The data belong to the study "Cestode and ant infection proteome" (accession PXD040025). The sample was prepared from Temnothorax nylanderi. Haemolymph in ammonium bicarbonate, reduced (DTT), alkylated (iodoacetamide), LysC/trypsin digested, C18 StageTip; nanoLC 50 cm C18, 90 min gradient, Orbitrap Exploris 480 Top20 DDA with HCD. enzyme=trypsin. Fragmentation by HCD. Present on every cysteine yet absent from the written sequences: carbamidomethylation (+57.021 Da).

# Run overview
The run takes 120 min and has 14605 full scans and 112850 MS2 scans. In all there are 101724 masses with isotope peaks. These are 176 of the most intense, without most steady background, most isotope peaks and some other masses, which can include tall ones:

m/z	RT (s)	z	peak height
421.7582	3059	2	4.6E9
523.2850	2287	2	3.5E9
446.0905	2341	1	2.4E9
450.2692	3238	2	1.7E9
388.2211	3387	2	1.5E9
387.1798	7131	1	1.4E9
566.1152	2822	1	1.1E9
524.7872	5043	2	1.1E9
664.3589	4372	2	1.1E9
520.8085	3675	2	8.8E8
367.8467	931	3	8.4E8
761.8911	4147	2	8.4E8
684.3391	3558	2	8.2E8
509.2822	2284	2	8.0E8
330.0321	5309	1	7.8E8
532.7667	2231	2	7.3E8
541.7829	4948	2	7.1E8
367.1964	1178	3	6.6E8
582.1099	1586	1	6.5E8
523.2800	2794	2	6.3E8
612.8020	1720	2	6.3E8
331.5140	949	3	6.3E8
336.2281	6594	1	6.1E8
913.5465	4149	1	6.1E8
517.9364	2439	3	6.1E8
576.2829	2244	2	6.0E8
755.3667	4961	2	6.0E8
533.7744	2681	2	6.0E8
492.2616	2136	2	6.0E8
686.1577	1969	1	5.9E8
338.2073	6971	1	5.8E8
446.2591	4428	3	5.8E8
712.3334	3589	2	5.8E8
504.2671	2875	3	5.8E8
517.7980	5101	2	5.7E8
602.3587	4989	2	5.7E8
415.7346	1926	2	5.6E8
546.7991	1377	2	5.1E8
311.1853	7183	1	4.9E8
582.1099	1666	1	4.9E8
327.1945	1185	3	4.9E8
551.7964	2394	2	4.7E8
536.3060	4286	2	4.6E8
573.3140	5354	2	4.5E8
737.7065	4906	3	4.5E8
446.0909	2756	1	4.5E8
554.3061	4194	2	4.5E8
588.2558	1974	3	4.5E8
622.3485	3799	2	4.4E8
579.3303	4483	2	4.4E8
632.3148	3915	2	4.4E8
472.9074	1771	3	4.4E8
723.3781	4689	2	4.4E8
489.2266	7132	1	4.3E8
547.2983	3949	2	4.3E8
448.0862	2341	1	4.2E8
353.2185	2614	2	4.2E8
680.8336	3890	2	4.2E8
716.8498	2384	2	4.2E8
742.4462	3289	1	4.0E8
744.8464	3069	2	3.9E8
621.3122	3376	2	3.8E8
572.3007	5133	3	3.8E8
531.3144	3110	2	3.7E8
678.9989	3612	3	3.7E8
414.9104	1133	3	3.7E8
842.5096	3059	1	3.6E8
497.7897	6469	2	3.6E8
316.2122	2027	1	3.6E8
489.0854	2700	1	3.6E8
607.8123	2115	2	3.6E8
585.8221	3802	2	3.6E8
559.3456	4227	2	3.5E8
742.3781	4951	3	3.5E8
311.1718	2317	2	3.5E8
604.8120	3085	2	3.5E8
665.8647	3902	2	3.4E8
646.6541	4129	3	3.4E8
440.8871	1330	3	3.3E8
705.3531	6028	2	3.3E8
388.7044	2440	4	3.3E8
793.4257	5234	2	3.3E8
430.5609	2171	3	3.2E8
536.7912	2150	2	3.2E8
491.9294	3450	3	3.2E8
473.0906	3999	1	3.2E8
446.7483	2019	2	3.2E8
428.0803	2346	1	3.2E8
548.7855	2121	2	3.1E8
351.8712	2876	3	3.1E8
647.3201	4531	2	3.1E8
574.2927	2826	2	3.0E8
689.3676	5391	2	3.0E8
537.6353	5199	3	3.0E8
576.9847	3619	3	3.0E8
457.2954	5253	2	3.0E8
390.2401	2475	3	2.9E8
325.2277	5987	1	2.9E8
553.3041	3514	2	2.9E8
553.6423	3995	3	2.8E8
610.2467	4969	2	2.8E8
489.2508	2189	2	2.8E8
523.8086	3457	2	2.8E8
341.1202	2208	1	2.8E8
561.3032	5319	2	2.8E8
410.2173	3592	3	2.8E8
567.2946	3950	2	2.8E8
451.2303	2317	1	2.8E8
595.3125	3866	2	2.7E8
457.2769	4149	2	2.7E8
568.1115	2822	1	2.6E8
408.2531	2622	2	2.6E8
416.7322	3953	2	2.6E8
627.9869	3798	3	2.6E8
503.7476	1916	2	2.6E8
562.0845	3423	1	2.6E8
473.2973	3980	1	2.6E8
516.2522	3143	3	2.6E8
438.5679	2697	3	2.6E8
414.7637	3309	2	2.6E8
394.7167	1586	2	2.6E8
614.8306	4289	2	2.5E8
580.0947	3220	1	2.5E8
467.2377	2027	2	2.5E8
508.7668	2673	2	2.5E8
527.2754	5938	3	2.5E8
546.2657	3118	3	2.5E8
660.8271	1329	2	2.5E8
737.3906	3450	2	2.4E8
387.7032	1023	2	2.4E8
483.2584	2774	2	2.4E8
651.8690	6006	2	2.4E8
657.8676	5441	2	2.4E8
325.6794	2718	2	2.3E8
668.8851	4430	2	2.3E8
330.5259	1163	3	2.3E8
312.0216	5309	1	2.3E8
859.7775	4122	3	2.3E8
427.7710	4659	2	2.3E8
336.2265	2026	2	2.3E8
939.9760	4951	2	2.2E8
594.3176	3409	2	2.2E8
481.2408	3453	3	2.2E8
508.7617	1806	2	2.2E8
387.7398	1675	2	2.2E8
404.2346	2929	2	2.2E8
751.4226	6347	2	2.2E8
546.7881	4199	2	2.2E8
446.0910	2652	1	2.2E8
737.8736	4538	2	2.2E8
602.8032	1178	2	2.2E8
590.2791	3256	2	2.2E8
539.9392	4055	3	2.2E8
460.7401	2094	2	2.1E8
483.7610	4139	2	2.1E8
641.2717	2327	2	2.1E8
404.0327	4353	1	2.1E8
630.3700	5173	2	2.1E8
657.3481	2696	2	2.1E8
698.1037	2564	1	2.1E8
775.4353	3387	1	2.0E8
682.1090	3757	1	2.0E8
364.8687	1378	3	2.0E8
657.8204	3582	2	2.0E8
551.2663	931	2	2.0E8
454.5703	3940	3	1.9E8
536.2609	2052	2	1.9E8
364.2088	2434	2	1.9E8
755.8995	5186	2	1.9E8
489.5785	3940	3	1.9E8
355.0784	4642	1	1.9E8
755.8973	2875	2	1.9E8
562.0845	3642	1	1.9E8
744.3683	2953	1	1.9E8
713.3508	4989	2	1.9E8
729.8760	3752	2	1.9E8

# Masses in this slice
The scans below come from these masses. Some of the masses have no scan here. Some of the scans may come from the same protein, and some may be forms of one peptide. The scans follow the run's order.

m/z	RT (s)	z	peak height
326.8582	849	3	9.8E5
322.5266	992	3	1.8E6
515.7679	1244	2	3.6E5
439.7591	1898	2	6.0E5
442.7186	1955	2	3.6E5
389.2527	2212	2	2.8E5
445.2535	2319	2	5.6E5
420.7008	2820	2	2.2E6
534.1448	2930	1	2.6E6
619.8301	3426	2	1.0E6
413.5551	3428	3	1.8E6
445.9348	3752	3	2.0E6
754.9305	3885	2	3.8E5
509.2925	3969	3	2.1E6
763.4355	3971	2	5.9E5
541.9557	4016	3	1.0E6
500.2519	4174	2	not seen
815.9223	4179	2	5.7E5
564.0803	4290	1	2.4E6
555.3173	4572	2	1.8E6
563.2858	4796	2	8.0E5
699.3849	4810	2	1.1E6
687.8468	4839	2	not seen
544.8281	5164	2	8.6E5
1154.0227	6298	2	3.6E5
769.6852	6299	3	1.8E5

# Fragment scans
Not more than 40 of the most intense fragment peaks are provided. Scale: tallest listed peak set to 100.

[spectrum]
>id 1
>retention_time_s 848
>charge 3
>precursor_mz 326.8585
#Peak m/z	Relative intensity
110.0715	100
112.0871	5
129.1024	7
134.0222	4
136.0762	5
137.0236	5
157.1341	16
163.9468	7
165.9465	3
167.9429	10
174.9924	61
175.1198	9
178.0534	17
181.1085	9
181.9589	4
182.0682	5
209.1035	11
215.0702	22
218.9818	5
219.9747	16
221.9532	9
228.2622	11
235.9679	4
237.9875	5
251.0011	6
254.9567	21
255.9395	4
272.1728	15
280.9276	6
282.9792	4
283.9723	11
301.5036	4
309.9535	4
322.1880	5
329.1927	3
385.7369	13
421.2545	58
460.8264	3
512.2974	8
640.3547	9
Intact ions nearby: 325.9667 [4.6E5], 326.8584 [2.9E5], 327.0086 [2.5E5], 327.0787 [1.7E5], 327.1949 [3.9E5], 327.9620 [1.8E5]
Best hit: HAIQTRPR (0.99)
Protein: Cell adhesion molecule 2-like (LOC112463183, A0A6J1QWX1, Temnothorax curvispinosus)
What each peak is: 110.0715 H immonium; 112.0871 R-NH3 immonium; 175.1198 y1; 181.1085 a2; 209.1035 b2; 272.1728 y2; 322.1880 b3; 329.1927 y5^2; 385.7369 y6^2; 421.2545 y7^2; 512.2974 y4-NH3; 640.3547 y5-NH3

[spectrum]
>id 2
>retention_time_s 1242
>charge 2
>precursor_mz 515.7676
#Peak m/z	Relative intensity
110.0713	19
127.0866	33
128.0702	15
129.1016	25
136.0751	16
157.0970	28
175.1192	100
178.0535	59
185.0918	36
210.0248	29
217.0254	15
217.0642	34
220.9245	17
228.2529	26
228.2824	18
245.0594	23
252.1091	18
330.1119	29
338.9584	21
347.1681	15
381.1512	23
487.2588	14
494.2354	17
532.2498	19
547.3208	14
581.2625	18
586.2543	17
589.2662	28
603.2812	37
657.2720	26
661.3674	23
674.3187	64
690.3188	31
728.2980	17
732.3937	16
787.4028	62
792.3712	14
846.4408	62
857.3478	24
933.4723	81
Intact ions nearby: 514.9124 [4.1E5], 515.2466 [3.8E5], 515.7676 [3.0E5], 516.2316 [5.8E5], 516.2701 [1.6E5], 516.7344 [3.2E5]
Best hit: PSNANTASIR (0.99)
Protein: Cell adhesion molecule 2-like (LOC112463183, A0A6J1QWX1, Temnothorax curvispinosus)
What each peak is: 157.0970 a2; 175.1192 y1; 185.0918 b2; 547.3208 y5; 661.3674 y6; 732.3937 y7; 846.4408 y8; 933.4723 y9

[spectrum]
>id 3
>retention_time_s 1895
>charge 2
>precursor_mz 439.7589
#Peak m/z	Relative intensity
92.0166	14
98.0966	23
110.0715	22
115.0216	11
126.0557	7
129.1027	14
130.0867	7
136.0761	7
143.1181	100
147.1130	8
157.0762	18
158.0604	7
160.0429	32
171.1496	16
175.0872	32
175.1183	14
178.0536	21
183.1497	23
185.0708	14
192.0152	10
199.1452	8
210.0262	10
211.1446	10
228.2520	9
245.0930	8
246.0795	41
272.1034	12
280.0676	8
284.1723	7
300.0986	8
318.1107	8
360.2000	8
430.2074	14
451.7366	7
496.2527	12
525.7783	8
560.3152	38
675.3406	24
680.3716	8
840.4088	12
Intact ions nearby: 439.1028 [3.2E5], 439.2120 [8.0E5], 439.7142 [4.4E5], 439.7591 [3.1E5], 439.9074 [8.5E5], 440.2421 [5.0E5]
Best hit: VVALPDHK (0.90)
Protein: Synaptic vesicle membrane protein VAT-1 homolog-like (LOC112455602, A0A6J1PVY7, Temnothorax curvispinosus)
What each peak is: 110.0715 H immonium; 129.1027 y1-H2O; 130.0867 y1-NH3; 147.1130 y1; 171.1496 a2; 199.1452 b2; 284.1723 y2; 496.2527 y4; 680.3716 y6

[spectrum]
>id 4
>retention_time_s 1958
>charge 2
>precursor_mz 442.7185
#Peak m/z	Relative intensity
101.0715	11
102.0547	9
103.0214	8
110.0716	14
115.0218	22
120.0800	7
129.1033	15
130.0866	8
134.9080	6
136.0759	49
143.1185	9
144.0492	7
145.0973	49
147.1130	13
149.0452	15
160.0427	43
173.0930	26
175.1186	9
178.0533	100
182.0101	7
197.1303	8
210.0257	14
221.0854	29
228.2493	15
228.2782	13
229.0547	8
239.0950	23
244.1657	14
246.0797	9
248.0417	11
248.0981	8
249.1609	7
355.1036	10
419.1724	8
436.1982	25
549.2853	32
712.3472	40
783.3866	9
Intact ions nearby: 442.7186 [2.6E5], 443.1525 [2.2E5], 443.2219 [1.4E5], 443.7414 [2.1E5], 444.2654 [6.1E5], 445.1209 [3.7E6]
Best hit: TAYLTCR (0.95)
Protein: Cell adhesion molecule 2-like (LOC112463183, A0A6J1QWX1, Temnothorax curvispinosus)
What each peak is: 136.0759 Y immonium; 145.0973 a2; 173.0930 b2; 175.1186 y1; 419.1724 y3-NH3; 436.1982 y3; 549.2853 y4; 712.3472 y5; 783.3866 y6

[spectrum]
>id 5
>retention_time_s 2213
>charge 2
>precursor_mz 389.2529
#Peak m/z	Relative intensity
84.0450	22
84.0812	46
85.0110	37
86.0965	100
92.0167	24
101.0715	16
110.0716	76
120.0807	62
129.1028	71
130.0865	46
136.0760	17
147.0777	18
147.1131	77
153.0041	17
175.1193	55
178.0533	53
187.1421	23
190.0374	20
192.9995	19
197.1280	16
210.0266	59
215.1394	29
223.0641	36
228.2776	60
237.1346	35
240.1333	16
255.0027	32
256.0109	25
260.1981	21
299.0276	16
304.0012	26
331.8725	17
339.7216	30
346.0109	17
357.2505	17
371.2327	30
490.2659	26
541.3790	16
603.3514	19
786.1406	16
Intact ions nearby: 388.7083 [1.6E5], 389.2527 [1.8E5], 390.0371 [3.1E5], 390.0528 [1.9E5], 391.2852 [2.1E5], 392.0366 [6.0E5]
Best hit: VHLAPLK (0.95)
Protein: AFG3-like protein 2 (LOC112452753, A0A6J1PHP5, Temnothorax curvispinosus)
What each peak is: 84.0812 K-NH3 immonium; 86.0965 L/I immonium; 110.0716 H immonium; 129.1028 y1-H2O; 130.0865 y1-NH3; 147.1131 y1; 237.1346 b2; 260.1981 y2; 339.7216 y6^2; 357.2505 y3; 541.3790 y5

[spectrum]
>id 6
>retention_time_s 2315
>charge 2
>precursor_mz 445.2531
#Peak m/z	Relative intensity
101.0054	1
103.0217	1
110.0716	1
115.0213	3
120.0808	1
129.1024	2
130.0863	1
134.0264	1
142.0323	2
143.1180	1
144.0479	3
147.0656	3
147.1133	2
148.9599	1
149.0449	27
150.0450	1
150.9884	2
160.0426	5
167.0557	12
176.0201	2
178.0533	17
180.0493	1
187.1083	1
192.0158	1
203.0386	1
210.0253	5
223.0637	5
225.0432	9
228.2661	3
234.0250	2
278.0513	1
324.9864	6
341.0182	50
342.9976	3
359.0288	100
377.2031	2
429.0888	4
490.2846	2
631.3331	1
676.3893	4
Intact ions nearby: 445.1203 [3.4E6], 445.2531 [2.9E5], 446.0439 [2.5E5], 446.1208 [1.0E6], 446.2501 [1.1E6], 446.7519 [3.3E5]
Best hit: GGVSVITEK (0.90)
Protein: Cell adhesion molecule 2-like (LOC112463183, A0A6J1QWX1, Temnothorax curvispinosus)
What each peak is: 129.1024 y1-H2O; 130.0863 y1-NH3; 147.1133 y1; 377.2031 y3; 490.2846 y4; 676.3893 y6

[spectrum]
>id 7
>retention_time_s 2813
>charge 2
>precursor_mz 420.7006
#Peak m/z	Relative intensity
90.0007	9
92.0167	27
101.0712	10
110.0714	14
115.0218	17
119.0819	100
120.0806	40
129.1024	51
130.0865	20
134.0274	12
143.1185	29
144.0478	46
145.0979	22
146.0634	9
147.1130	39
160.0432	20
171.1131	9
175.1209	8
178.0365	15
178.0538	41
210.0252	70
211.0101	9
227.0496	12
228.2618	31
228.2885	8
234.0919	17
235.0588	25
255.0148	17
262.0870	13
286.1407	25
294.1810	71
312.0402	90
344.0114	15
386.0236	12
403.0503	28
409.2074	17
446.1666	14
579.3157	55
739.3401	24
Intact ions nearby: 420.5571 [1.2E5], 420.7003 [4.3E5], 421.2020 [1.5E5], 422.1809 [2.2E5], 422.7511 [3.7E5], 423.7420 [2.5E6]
Best hit: TCGLDFK (0.99)
Protein: Aspartate aminotransferase (DBV15_08027, A0A4S2L014, Temnothorax longispinosus)
What each peak is: 120.0806 F immonium; 129.1024 y1-H2O; 130.0865 y1-NH3; 147.1130 y1; 234.0919 a2; 262.0870 b2; 286.1407 int(GLD); 294.1810 y2; 409.2074 y3; 579.3157 y5; 739.3401 y6

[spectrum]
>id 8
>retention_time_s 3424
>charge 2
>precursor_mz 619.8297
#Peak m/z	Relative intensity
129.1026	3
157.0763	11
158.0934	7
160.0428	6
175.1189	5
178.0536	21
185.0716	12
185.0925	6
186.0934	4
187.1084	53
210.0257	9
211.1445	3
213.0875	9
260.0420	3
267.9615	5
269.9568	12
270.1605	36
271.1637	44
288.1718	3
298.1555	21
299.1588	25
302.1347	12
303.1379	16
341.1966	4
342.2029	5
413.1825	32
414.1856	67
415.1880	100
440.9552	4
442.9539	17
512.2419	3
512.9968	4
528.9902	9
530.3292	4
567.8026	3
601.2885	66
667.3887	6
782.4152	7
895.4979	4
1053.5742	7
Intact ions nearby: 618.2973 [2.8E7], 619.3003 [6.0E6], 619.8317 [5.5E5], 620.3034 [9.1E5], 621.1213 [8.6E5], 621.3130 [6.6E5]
Best hit: NAGTIDHLLER (0.90)
Protein: Synaptic vesicle membrane protein VAT-1 homolog-like (LOC112455602, A0A6J1PVY7, Temnothorax curvispinosus)
What each peak is: 158.0934 a2; 175.1189 y1; 530.3292 y4; 667.3887 y5; 782.4152 y6; 895.4979 y7; 1053.5742 y9

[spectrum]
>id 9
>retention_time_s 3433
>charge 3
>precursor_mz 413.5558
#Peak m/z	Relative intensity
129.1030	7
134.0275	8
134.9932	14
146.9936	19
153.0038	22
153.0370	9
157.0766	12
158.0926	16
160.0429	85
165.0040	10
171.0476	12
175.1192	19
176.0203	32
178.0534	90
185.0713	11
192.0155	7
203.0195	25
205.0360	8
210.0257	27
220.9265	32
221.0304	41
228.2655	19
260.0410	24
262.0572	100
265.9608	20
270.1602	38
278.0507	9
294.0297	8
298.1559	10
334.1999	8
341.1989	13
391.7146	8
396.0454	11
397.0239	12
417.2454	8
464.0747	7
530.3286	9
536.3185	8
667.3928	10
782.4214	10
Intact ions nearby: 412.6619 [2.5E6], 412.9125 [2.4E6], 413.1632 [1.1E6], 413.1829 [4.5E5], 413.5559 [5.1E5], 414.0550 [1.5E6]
The same neutral mass as scan 8, at another charge and at about the same time. Recurring here: that scan's y1, y4, y5 and y6.
Best hit: NAGTIDHLLER (0.90)
Protein: Synaptic vesicle membrane protein VAT-1 homolog-like (LOC112455602, A0A6J1PVY7, Temnothorax curvispinosus)
What each peak is: 158.0926 a2; 175.1192 y1; 334.1999 y5^2; 391.7146 y6^2; 417.2454 y3; 530.3286 y4; 667.3928 y5; 782.4214 y6

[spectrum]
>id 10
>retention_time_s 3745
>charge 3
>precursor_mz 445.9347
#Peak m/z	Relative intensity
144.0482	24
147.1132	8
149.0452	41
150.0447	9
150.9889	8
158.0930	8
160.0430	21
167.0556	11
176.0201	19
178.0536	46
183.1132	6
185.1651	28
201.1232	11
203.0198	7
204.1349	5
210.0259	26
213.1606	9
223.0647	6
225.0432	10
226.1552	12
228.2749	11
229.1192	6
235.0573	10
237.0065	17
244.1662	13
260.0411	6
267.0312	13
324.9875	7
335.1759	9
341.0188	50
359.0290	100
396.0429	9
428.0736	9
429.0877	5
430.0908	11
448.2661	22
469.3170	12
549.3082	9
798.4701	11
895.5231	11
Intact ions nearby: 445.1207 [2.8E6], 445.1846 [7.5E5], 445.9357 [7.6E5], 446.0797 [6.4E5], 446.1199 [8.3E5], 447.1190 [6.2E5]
Best hit: IVLDPSLEPKPK (0.99)
Protein: Synaptic vesicle membrane protein VAT-1 homolog-like (LOC112455602, A0A6J1PVY7, Temnothorax curvispinosus)
What each peak is: 147.1132 y1; 185.1651 a2; 213.1606 b2; 226.1552 y2-H2O; 244.1662 y2; 448.2661 y8^2; 469.3170 y4; 798.4701 y7; 895.5231 y8

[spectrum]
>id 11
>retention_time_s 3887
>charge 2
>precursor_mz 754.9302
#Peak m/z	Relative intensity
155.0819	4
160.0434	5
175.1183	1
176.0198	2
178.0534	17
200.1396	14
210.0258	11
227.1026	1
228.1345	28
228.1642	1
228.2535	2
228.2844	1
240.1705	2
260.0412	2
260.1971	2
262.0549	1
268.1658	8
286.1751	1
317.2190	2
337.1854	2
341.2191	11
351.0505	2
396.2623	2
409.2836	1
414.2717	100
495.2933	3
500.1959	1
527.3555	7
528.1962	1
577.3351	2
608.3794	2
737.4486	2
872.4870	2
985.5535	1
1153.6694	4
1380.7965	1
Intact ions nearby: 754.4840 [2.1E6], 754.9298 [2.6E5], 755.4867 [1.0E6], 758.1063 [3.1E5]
Best hit: KPEPALGEGEVLIR picked at isotope +1 (0.75)
Protein: Synaptic vesicle membrane protein VAT-1 homolog-like (LOC112455602, A0A6J1PVY7, Temnothorax curvispinosus), if the peptide is right
What each peak is: 175.1183 y1; 337.1854 b3-H2O; 577.3351 y11^2; 872.4870 y8; 985.5535 y9; 1153.6694 y11

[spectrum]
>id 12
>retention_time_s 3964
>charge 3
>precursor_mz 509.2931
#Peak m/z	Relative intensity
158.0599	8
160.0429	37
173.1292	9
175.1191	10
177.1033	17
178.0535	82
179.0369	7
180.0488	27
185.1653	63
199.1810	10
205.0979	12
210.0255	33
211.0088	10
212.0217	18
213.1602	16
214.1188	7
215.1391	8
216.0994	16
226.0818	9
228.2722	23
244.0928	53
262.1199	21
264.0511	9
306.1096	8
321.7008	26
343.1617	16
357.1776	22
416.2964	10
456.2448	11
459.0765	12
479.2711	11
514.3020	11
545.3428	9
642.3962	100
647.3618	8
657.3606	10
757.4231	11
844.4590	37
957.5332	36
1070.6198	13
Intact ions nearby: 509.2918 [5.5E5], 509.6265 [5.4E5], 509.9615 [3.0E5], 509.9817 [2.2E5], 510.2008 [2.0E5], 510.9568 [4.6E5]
Best hit: IVNEILSDPELRK (0.99)
Protein: Aspartate aminotransferase (DBV15_08027, A0A4S2L014, Temnothorax longispinosus)
What each peak is: 185.1653 a2; 213.1602 b2; 214.1188 int(VN); 216.0994 int(NE-CO); 226.0818 int(NE-H2O); 244.0928 int(NE); 321.7008 y5^2; 343.1617 int(VNE); 357.1776 int(NEI); 416.2964 y3; 456.2448 b4; 479.2711 y8^2; 545.3428 y4; 642.3962 y5; 657.3606 y11^2; 757.4231 y6; 844.4590 y7; 957.5332 y8; 1070.6198 y9

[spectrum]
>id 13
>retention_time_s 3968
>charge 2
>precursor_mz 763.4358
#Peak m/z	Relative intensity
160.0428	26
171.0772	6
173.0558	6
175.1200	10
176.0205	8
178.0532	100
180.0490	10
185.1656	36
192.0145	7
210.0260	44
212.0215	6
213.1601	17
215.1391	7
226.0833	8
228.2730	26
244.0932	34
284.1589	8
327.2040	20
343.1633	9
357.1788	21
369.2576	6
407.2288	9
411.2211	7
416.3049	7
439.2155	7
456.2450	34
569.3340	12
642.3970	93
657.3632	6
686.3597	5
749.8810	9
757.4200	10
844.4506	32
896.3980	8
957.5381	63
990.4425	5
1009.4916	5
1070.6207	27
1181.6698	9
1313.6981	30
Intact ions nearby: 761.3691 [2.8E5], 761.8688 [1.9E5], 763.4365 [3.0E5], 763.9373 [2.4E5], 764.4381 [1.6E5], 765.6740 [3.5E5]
Same neutral mass as scan 12, in a different charge state and at about the same time. Recurring here: scan 12's b4, y3, y5, y6, y7, y8, y9 and y11^2.
Best hit: IVNEILSDPELRK (0.99)
Protein: Aspartate aminotransferase (DBV15_08027, A0A4S2L014, Temnothorax longispinosus)
What each peak is: 185.1656 a2; 213.1601 b2; 226.0833 int(NE-H2O); 244.0932 int(NE); 327.2040 b3; 343.1633 int(VNE); 357.1788 int(NEI); 416.3049 y3; 439.2155 b4-NH3; 456.2450 b4; 569.3340 b5; 642.3970 y5; 657.3632 y11^2; 757.4200 y6; 844.4506 y7; 957.5381 y8; 1070.6207 y9; 1181.6698 y10-H2O; 1313.6981 y11

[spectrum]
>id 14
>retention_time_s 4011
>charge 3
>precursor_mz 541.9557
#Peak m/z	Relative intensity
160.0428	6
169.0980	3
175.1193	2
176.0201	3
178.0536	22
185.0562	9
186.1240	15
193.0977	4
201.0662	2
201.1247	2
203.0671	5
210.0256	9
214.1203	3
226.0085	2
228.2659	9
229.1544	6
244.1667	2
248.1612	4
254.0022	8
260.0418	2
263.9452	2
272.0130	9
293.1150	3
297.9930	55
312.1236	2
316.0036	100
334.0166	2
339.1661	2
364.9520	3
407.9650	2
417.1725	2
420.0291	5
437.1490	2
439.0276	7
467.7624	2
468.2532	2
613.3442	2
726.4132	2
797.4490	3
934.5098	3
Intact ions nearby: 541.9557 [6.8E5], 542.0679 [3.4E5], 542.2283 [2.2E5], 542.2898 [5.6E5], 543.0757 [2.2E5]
Best hit: NVEYLAHAIHEVTK (0.90)
Protein: Aspartate aminotransferase (DBV15_08027, A0A4S2L014, Temnothorax longispinosus)
What each peak is: 186.1240 a2; 214.1203 b2; 248.1612 y2; 467.7624 y8^2; 726.4132 y6; 797.4490 y7; 934.5098 y8

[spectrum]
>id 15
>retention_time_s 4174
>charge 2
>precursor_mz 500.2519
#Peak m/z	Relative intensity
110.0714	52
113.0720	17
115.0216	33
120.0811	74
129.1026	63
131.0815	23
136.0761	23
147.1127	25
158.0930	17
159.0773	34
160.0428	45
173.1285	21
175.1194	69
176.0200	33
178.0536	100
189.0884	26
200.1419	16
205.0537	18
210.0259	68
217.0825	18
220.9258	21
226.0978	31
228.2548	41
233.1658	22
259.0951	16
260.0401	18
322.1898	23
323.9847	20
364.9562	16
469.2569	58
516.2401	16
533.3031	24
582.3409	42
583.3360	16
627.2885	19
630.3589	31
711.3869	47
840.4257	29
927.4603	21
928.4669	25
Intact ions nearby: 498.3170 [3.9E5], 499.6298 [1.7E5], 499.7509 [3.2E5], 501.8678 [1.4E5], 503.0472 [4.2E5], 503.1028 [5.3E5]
Best hit: ASEEIFFR picked at isotope +1 (0.99)
Protein: AFG3-like protein 2 (LOC112452753, A0A6J1PHP5, Temnothorax curvispinosus)
What each peak is: 120.0811 F immonium; 131.0815 a2; 158.0930 y1-NH3; 159.0773 b2; 175.1194 y1; 322.1898 y2; 469.2569 y3; 582.3409 y4; 711.3869 y5; 840.4257 y6; 927.4603 y7; 928.4669 y7 13C

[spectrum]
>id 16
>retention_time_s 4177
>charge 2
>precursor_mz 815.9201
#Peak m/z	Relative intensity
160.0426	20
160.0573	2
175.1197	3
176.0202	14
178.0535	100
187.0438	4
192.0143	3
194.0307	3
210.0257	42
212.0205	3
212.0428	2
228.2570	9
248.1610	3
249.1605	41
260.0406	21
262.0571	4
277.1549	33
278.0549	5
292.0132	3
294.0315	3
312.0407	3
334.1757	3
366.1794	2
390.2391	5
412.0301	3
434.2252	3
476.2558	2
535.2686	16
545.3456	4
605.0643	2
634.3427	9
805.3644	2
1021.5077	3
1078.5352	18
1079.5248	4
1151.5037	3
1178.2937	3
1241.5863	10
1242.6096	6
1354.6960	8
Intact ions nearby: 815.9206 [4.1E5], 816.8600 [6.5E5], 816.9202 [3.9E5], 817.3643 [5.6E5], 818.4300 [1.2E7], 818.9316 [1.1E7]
Best hit: YILYGSSNVVTGETK (0.99)
Protein: Synaptic vesicle membrane protein VAT-1 homolog-like (LOC112455602, A0A6J1PVY7, Temnothorax curvispinosus)
What each peak is: 248.1610 y2; 249.1605 a2; 277.1549 b2; 334.1757 int(LYG); 390.2391 b3; 434.2252 y4; 535.2686 y5; 634.3427 y6; 1021.5077 y10; 1078.5352 y11; 1079.5248 b10-NH3; 1241.5863 y12; 1354.6960 y13

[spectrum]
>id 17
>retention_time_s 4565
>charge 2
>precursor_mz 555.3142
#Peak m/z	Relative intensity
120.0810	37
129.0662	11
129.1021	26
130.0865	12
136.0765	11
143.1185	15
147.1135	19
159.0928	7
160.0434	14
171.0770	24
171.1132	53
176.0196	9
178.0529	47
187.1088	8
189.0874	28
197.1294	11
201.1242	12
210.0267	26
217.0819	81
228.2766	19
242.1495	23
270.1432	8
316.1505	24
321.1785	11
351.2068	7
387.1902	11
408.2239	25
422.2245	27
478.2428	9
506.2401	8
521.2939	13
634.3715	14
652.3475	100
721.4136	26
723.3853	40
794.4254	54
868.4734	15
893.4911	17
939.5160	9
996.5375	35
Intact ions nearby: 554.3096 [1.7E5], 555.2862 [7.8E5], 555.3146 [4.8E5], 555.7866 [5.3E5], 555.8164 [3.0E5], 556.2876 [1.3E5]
Best hit: IGAFSLVTSSK (0.99)
Protein: Aspartate aminotransferase (DBV15_08027, A0A4S2L014, Temnothorax longispinosus)
What each peak is: 120.0810 F immonium; 129.1021 y1-H2O; 130.0865 y1-NH3; 143.1185 a2; 147.1135 y1; 171.1132 b2; 242.1495 b3; 321.1785 y3; 422.2245 y4; 521.2939 y5; 634.3715 y6; 721.4136 y7; 868.4734 y8; 939.5160 y9; 996.5375 y10

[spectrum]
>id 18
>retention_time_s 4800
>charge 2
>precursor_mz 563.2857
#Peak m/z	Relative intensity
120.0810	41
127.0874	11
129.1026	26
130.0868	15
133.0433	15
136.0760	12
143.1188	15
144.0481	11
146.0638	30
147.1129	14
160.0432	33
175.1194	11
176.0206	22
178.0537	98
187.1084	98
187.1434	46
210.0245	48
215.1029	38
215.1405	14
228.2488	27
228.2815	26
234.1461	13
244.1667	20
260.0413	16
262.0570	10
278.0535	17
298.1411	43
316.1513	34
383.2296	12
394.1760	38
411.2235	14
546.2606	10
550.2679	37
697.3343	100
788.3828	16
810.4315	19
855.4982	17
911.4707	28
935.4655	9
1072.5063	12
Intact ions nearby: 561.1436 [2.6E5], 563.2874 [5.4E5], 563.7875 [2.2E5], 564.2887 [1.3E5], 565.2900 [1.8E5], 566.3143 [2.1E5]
Best hit: DVTIFGVCSK (0.99)
Protein: Synaptic vesicle membrane protein VAT-1 homolog-like (LOC112455602, A0A6J1PVY7, Temnothorax curvispinosus)
What each peak is: 120.0810 F immonium; 129.1026 y1-H2O; 130.0868 y1-NH3; 133.0433 C(cam) immonium; 147.1129 y1; 187.1084 a2; 187.1434 int(TI-CO); 215.1029 b2; 215.1405 int(TI); 234.1461 y2; 298.1411 b3-H2O; 316.1513 b3; 394.1760 y3; 411.2235 b4-H2O; 550.2679 y5; 697.3343 y6; 810.4315 y7; 911.4707 y8

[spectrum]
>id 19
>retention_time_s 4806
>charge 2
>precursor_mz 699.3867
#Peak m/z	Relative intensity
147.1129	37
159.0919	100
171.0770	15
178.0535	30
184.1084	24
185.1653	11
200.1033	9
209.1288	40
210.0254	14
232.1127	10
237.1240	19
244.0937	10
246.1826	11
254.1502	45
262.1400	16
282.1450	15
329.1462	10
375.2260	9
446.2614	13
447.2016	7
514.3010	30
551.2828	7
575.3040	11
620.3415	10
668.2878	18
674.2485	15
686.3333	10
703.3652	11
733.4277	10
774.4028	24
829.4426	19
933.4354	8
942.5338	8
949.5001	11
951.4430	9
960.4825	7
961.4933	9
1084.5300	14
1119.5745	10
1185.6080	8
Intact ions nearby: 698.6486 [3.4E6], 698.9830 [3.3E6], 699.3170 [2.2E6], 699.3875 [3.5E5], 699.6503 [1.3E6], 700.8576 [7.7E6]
Relative to scan 13, the neutral mass is about 128.10 Da lighter. Moved by the same mass: scan 13's y5 to 514.3010 (y4 here), y8 to 829.4426 (y7 here), y9 to 942.5338 (y8 here), y11 to 1185.6080 (y10 here).
Best hit: IVNEILSDPELR (0.90)
Protein: Aspartate aminotransferase (DBV15_08027, A0A4S2L014, Temnothorax longispinosus)
What each peak is: 185.1653 a2; 514.3010 y4; 829.4426 y7; 942.5338 y8; 1185.6080 y10

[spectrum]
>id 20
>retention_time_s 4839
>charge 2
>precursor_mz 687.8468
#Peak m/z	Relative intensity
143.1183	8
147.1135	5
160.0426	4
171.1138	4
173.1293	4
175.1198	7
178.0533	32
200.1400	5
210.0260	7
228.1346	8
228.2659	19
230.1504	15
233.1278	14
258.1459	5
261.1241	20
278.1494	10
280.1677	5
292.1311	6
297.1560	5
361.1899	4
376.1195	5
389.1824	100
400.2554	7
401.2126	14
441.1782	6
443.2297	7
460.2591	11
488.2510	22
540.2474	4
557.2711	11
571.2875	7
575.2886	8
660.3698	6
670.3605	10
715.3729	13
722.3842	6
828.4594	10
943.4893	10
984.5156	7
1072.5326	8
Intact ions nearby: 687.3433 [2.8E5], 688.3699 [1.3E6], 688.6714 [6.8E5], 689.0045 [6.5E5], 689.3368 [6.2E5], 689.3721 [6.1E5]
Best hit: GLMEDISNIPER picked at isotope +1 (0.99)
Protein: Aspartate aminotransferase (DBV15_08027, A0A4S2L014, Temnothorax longispinosus)
What each peak is: 143.1183 a2; 171.1138 b2; 175.1198 y1; 401.2126 y3; 715.3729 y6; 828.4594 y7; 943.4893 y8; 1072.5326 y9

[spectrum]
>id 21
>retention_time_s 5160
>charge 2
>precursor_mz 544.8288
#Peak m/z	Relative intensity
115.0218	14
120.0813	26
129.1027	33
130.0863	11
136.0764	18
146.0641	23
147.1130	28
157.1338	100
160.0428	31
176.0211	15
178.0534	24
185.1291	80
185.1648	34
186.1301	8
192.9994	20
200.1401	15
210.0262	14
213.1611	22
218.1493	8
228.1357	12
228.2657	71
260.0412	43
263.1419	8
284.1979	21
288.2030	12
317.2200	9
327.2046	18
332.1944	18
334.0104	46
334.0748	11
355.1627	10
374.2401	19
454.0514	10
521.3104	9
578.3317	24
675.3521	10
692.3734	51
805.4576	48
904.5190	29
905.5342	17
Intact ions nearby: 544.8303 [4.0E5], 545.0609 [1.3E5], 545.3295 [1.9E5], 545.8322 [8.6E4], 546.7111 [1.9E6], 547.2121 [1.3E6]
Best hit: AIVLNGFGGLK (0.99)
Protein: Synaptic vesicle membrane protein VAT-1 homolog-like (LOC112455602, A0A6J1PVY7, Temnothorax curvispinosus)
What each peak is: 120.0813 F immonium; 129.1027 y1-H2O; 130.0863 y1-NH3; 147.1130 y1; 157.1338 a2; 185.1291 b2; 185.1648 int(IV-CO); 186.1301 b2 13C; 200.1401 int(LN-CO); 213.1611 int(IV); 228.1357 int(LN); 284.1979 b3; 317.2200 y3; 327.2046 int(VLN); 374.2401 y4; 521.3104 y5; 578.3317 y6; 675.3521 y7-NH3; 692.3734 y7; 805.4576 y8; 904.5190 y9

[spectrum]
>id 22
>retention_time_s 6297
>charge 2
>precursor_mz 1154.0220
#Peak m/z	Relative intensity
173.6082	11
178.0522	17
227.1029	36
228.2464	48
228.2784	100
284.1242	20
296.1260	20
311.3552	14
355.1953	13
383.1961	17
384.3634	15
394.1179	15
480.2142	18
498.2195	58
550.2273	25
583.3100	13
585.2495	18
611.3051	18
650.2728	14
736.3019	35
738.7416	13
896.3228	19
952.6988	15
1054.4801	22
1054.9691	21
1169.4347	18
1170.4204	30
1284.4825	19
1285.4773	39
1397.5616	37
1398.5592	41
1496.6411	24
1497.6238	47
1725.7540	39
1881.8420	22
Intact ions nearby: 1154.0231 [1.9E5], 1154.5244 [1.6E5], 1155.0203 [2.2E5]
Best hit: ISPEGVDIVLDCLCGEECNK (0.90)
Protein: Synaptic vesicle membrane protein VAT-1 homolog-like (LOC112455602, A0A6J1PVY7, Temnothorax curvispinosus)
What each peak is: 284.1242 int(PEG); 383.1961 int(PEGV); 498.2195 int(PEGVD); 550.2273 y4; 583.3100 b6; 611.3051 int(PEGVDI); 736.3019 y6; 896.3228 y7; 1169.4347 y9; 1284.4825 y10; 1397.5616 y11; 1398.5592 y11 13C; 1496.6411 y12

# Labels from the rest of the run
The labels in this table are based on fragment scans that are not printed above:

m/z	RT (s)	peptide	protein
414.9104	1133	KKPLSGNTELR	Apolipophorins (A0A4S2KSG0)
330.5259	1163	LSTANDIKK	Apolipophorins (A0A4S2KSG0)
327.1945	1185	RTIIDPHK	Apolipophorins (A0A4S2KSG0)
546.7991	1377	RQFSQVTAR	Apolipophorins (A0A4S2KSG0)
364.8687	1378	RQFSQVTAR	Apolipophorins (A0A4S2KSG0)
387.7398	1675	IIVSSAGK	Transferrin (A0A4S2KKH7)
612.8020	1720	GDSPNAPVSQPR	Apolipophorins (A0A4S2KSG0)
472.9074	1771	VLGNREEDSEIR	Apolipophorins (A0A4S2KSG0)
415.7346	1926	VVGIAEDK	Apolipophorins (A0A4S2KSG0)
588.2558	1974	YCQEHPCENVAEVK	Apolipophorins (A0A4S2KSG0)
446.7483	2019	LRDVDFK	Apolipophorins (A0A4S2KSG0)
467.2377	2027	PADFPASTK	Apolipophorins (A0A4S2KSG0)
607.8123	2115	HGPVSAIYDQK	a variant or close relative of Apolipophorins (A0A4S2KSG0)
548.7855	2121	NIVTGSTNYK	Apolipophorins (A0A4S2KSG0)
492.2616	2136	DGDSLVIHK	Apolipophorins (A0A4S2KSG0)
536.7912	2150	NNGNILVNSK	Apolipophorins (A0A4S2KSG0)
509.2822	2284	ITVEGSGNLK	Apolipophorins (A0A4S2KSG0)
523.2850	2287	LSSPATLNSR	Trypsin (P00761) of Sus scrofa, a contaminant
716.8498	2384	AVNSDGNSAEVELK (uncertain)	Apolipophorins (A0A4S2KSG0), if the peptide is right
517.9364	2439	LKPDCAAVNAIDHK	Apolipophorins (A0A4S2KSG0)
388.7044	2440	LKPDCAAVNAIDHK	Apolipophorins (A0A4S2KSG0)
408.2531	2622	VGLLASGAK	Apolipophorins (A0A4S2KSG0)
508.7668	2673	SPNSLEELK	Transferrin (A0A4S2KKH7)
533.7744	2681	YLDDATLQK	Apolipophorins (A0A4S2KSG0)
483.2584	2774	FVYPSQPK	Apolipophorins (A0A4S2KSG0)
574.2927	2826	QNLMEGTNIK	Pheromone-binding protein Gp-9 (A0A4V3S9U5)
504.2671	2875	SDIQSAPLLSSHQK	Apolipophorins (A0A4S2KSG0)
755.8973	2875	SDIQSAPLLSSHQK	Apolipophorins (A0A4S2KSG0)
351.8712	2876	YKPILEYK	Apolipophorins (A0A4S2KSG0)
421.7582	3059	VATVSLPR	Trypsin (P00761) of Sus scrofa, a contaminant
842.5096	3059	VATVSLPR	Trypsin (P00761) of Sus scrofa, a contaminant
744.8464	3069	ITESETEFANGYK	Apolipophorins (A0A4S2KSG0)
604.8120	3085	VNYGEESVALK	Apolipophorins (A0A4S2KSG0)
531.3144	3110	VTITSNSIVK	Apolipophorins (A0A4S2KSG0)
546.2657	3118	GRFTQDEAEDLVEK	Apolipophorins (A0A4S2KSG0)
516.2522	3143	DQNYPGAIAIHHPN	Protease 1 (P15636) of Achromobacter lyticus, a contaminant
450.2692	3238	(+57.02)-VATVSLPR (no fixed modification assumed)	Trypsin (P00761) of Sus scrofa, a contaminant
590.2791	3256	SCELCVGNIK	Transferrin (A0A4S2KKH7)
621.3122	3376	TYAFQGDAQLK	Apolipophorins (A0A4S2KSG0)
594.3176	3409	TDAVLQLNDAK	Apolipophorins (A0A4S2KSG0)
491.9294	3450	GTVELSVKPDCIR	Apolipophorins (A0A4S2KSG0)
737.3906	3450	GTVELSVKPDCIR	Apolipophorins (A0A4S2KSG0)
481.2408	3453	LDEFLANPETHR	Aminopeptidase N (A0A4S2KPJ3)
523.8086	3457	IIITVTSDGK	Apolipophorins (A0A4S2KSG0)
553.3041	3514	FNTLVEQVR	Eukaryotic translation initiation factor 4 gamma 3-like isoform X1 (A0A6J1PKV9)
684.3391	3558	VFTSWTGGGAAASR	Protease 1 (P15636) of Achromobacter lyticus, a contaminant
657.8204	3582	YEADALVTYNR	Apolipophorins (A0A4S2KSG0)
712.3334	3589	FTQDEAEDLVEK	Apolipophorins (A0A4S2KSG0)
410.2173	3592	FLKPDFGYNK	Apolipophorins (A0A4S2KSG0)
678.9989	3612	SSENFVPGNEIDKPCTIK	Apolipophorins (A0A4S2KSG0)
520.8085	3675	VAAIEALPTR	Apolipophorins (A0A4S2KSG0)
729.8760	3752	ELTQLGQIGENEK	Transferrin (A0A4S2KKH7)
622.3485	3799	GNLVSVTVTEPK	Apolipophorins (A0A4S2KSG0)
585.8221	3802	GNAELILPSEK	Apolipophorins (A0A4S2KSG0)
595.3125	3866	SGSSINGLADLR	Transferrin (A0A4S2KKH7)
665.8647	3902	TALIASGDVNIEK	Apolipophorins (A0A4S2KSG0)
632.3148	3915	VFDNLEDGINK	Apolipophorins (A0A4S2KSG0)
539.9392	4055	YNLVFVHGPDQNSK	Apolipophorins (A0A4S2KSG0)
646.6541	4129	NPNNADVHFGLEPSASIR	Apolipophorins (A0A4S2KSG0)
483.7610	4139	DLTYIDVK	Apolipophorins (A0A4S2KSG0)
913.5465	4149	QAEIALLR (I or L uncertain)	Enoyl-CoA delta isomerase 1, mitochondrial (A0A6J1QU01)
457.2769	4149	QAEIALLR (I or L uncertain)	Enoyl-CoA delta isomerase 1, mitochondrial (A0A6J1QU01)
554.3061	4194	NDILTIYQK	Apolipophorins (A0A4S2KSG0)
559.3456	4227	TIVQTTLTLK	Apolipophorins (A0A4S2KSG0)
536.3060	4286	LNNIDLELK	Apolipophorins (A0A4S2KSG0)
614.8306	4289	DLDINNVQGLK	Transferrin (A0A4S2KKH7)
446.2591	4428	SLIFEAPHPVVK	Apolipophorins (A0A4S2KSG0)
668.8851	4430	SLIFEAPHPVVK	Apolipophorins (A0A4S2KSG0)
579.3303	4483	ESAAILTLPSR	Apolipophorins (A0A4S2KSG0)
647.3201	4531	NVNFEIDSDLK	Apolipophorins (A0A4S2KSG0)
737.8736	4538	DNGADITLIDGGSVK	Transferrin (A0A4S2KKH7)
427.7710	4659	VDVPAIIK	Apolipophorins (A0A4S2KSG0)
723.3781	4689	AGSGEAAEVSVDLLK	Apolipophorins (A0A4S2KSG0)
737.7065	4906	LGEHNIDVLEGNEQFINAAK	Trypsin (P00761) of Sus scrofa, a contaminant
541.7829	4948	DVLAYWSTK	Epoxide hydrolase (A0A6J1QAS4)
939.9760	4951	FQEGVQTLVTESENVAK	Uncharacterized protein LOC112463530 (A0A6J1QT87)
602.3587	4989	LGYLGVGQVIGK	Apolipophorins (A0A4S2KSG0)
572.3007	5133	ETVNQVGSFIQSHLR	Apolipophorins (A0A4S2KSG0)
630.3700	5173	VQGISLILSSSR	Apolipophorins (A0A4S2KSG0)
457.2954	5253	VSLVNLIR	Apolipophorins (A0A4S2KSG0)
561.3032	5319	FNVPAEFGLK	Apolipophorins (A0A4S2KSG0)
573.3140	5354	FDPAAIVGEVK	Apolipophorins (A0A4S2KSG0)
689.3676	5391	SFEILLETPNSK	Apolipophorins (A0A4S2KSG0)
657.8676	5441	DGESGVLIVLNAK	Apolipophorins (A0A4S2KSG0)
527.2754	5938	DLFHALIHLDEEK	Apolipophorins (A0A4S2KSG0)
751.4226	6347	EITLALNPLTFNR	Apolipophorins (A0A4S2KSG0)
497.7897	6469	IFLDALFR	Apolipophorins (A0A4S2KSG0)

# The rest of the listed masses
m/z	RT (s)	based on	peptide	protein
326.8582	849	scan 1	HAIQTRPR	Cell adhesion molecule 2-like (A0A6J1QWX1)
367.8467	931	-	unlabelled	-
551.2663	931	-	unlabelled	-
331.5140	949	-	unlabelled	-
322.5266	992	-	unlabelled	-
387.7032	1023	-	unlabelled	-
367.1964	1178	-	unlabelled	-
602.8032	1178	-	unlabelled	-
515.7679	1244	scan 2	PSNANTASIR	Cell adhesion molecule 2-like (A0A6J1QWX1)
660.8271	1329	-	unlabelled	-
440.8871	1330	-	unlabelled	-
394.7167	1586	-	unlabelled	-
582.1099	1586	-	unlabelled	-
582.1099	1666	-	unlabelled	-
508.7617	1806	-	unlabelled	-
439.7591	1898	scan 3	VVALPDHK	Synaptic vesicle membrane protein VAT-1 homolog-like (A0A6J1PVY7)
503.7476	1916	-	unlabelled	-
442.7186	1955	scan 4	TAYLTCR	Cell adhesion molecule 2-like (A0A6J1QWX1)
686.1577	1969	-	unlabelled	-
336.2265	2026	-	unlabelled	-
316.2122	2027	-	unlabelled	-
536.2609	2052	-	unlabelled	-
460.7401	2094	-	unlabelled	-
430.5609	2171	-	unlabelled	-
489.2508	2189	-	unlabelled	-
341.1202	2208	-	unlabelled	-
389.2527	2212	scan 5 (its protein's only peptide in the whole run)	VHLAPLK	AFG3-like protein 2 (A0A6J1PHP5) (rests on one peptide)
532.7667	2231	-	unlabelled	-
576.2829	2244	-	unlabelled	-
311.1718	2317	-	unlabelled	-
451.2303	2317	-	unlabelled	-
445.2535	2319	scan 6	GGVSVITEK	Cell adhesion molecule 2-like (A0A6J1QWX1)
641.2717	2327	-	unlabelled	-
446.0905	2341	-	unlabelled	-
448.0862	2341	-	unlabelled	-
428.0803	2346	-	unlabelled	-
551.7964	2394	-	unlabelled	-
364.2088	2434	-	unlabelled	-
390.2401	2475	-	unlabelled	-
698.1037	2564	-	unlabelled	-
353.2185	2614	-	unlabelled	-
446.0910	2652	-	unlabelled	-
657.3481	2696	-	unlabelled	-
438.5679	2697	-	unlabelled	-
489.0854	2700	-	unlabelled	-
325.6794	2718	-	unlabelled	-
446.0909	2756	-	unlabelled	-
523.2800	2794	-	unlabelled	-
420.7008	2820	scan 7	TCGLDFK	Aspartate aminotransferase (A0A4S2L014)
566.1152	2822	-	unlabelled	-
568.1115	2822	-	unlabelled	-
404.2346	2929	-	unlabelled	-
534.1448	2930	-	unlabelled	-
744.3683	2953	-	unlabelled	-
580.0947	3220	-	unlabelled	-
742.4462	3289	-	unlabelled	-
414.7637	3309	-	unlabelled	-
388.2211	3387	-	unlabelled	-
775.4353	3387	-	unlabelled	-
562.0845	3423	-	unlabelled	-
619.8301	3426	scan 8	NAGTIDHLLER	Synaptic vesicle membrane protein VAT-1 homolog-like (A0A6J1PVY7)
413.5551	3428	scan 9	NAGTIDHLLER	Synaptic vesicle membrane protein VAT-1 homolog-like (A0A6J1PVY7)
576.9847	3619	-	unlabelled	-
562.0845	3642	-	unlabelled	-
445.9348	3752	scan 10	IVLDPSLEPKPK	Synaptic vesicle membrane protein VAT-1 homolog-like (A0A6J1PVY7)
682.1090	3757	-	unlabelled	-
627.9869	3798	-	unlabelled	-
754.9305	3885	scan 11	KPEPALGEGEVLIR picked at isotope +1 (uncertain)	Synaptic vesicle membrane protein VAT-1 homolog-like (A0A6J1PVY7), if the peptide is right
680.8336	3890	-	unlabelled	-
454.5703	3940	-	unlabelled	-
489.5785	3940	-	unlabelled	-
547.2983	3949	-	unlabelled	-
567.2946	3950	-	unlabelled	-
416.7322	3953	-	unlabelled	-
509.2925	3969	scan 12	IVNEILSDPELRK	Aspartate aminotransferase (A0A4S2L014)
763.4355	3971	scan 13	IVNEILSDPELRK	Aspartate aminotransferase (A0A4S2L014)
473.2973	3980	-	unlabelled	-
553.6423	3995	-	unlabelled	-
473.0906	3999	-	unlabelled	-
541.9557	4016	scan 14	NVEYLAHAIHEVTK	Aspartate aminotransferase (A0A4S2L014)
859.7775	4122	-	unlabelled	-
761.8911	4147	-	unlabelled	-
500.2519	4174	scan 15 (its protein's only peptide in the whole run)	ASEEIFFR picked at isotope +1	AFG3-like protein 2 (A0A6J1PHP5) (rests on one peptide)
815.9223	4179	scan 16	YILYGSSNVVTGETK	Synaptic vesicle membrane protein VAT-1 homolog-like (A0A6J1PVY7)
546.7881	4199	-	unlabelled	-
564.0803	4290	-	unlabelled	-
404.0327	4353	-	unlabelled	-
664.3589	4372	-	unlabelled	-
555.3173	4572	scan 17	IGAFSLVTSSK	Aspartate aminotransferase (A0A4S2L014)
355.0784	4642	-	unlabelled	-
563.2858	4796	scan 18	DVTIFGVCSK	Synaptic vesicle membrane protein VAT-1 homolog-like (A0A6J1PVY7)
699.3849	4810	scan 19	IVNEILSDPELR	Aspartate aminotransferase (A0A4S2L014)
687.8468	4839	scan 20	GLMEDISNIPER picked at isotope +1	Aspartate aminotransferase (A0A4S2L014)
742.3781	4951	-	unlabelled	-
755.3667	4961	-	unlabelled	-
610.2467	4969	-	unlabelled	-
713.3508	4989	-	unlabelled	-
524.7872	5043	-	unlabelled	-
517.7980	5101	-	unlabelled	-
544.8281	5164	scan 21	AIVLNGFGGLK	Synaptic vesicle membrane protein VAT-1 homolog-like (A0A6J1PVY7)
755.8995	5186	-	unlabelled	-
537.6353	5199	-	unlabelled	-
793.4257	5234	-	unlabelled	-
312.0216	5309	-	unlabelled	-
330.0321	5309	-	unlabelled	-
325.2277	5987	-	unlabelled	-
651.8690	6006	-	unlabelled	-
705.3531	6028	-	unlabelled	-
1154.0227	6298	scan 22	ISPEGVDIVLDCLCGEECNK	Synaptic vesicle membrane protein VAT-1 homolog-like (A0A6J1PVY7)
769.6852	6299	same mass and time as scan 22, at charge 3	ISPEGVDIVLDCLCGEECNK	Synaptic vesicle membrane protein VAT-1 homolog-like (A0A6J1PVY7)
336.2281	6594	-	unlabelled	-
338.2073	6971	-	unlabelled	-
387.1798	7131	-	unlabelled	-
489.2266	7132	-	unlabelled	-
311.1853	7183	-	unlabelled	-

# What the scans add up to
- Scans 1, 2, 4 and 6: 4 peptides of Cell adhesion molecule 2-like (LOC112463183, A0A6J1QWX1, Temnothorax curvispinosus). These scans cover residues 36-43, 76-82, 218-226 and 252-261 of its 299 residues.
- Scans 3, 8, 9, 10, 16, 18, 21 and 22: 7 peptides of Synaptic vesicle membrane protein VAT-1 homolog-like (LOC112455602, A0A6J1PVY7, Temnothorax curvispinosus). These scans cover residues 70-80, 152-159, 232-241, 249-259, 270-289, 300-314 and 404-415 of its 472 residues. Scan 11 may belong here too.
- Scans 5 and 15: 2 peptides of AFG3-like protein 2 (LOC112452753, A0A6J1PHP5, Temnothorax curvispinosus). These scans cover residues 490-496 and 632-639 of its 814 residues.
- Scans 7, 12, 13, 14, 17, 19 and 20: 6 peptides of Aspartate aminotransferase (DBV15_08027, A0A4S2L014, Temnothorax longispinosus). These scans cover residues 696-714, 798-808, 836-848 and 927-940 of its 1239 residues.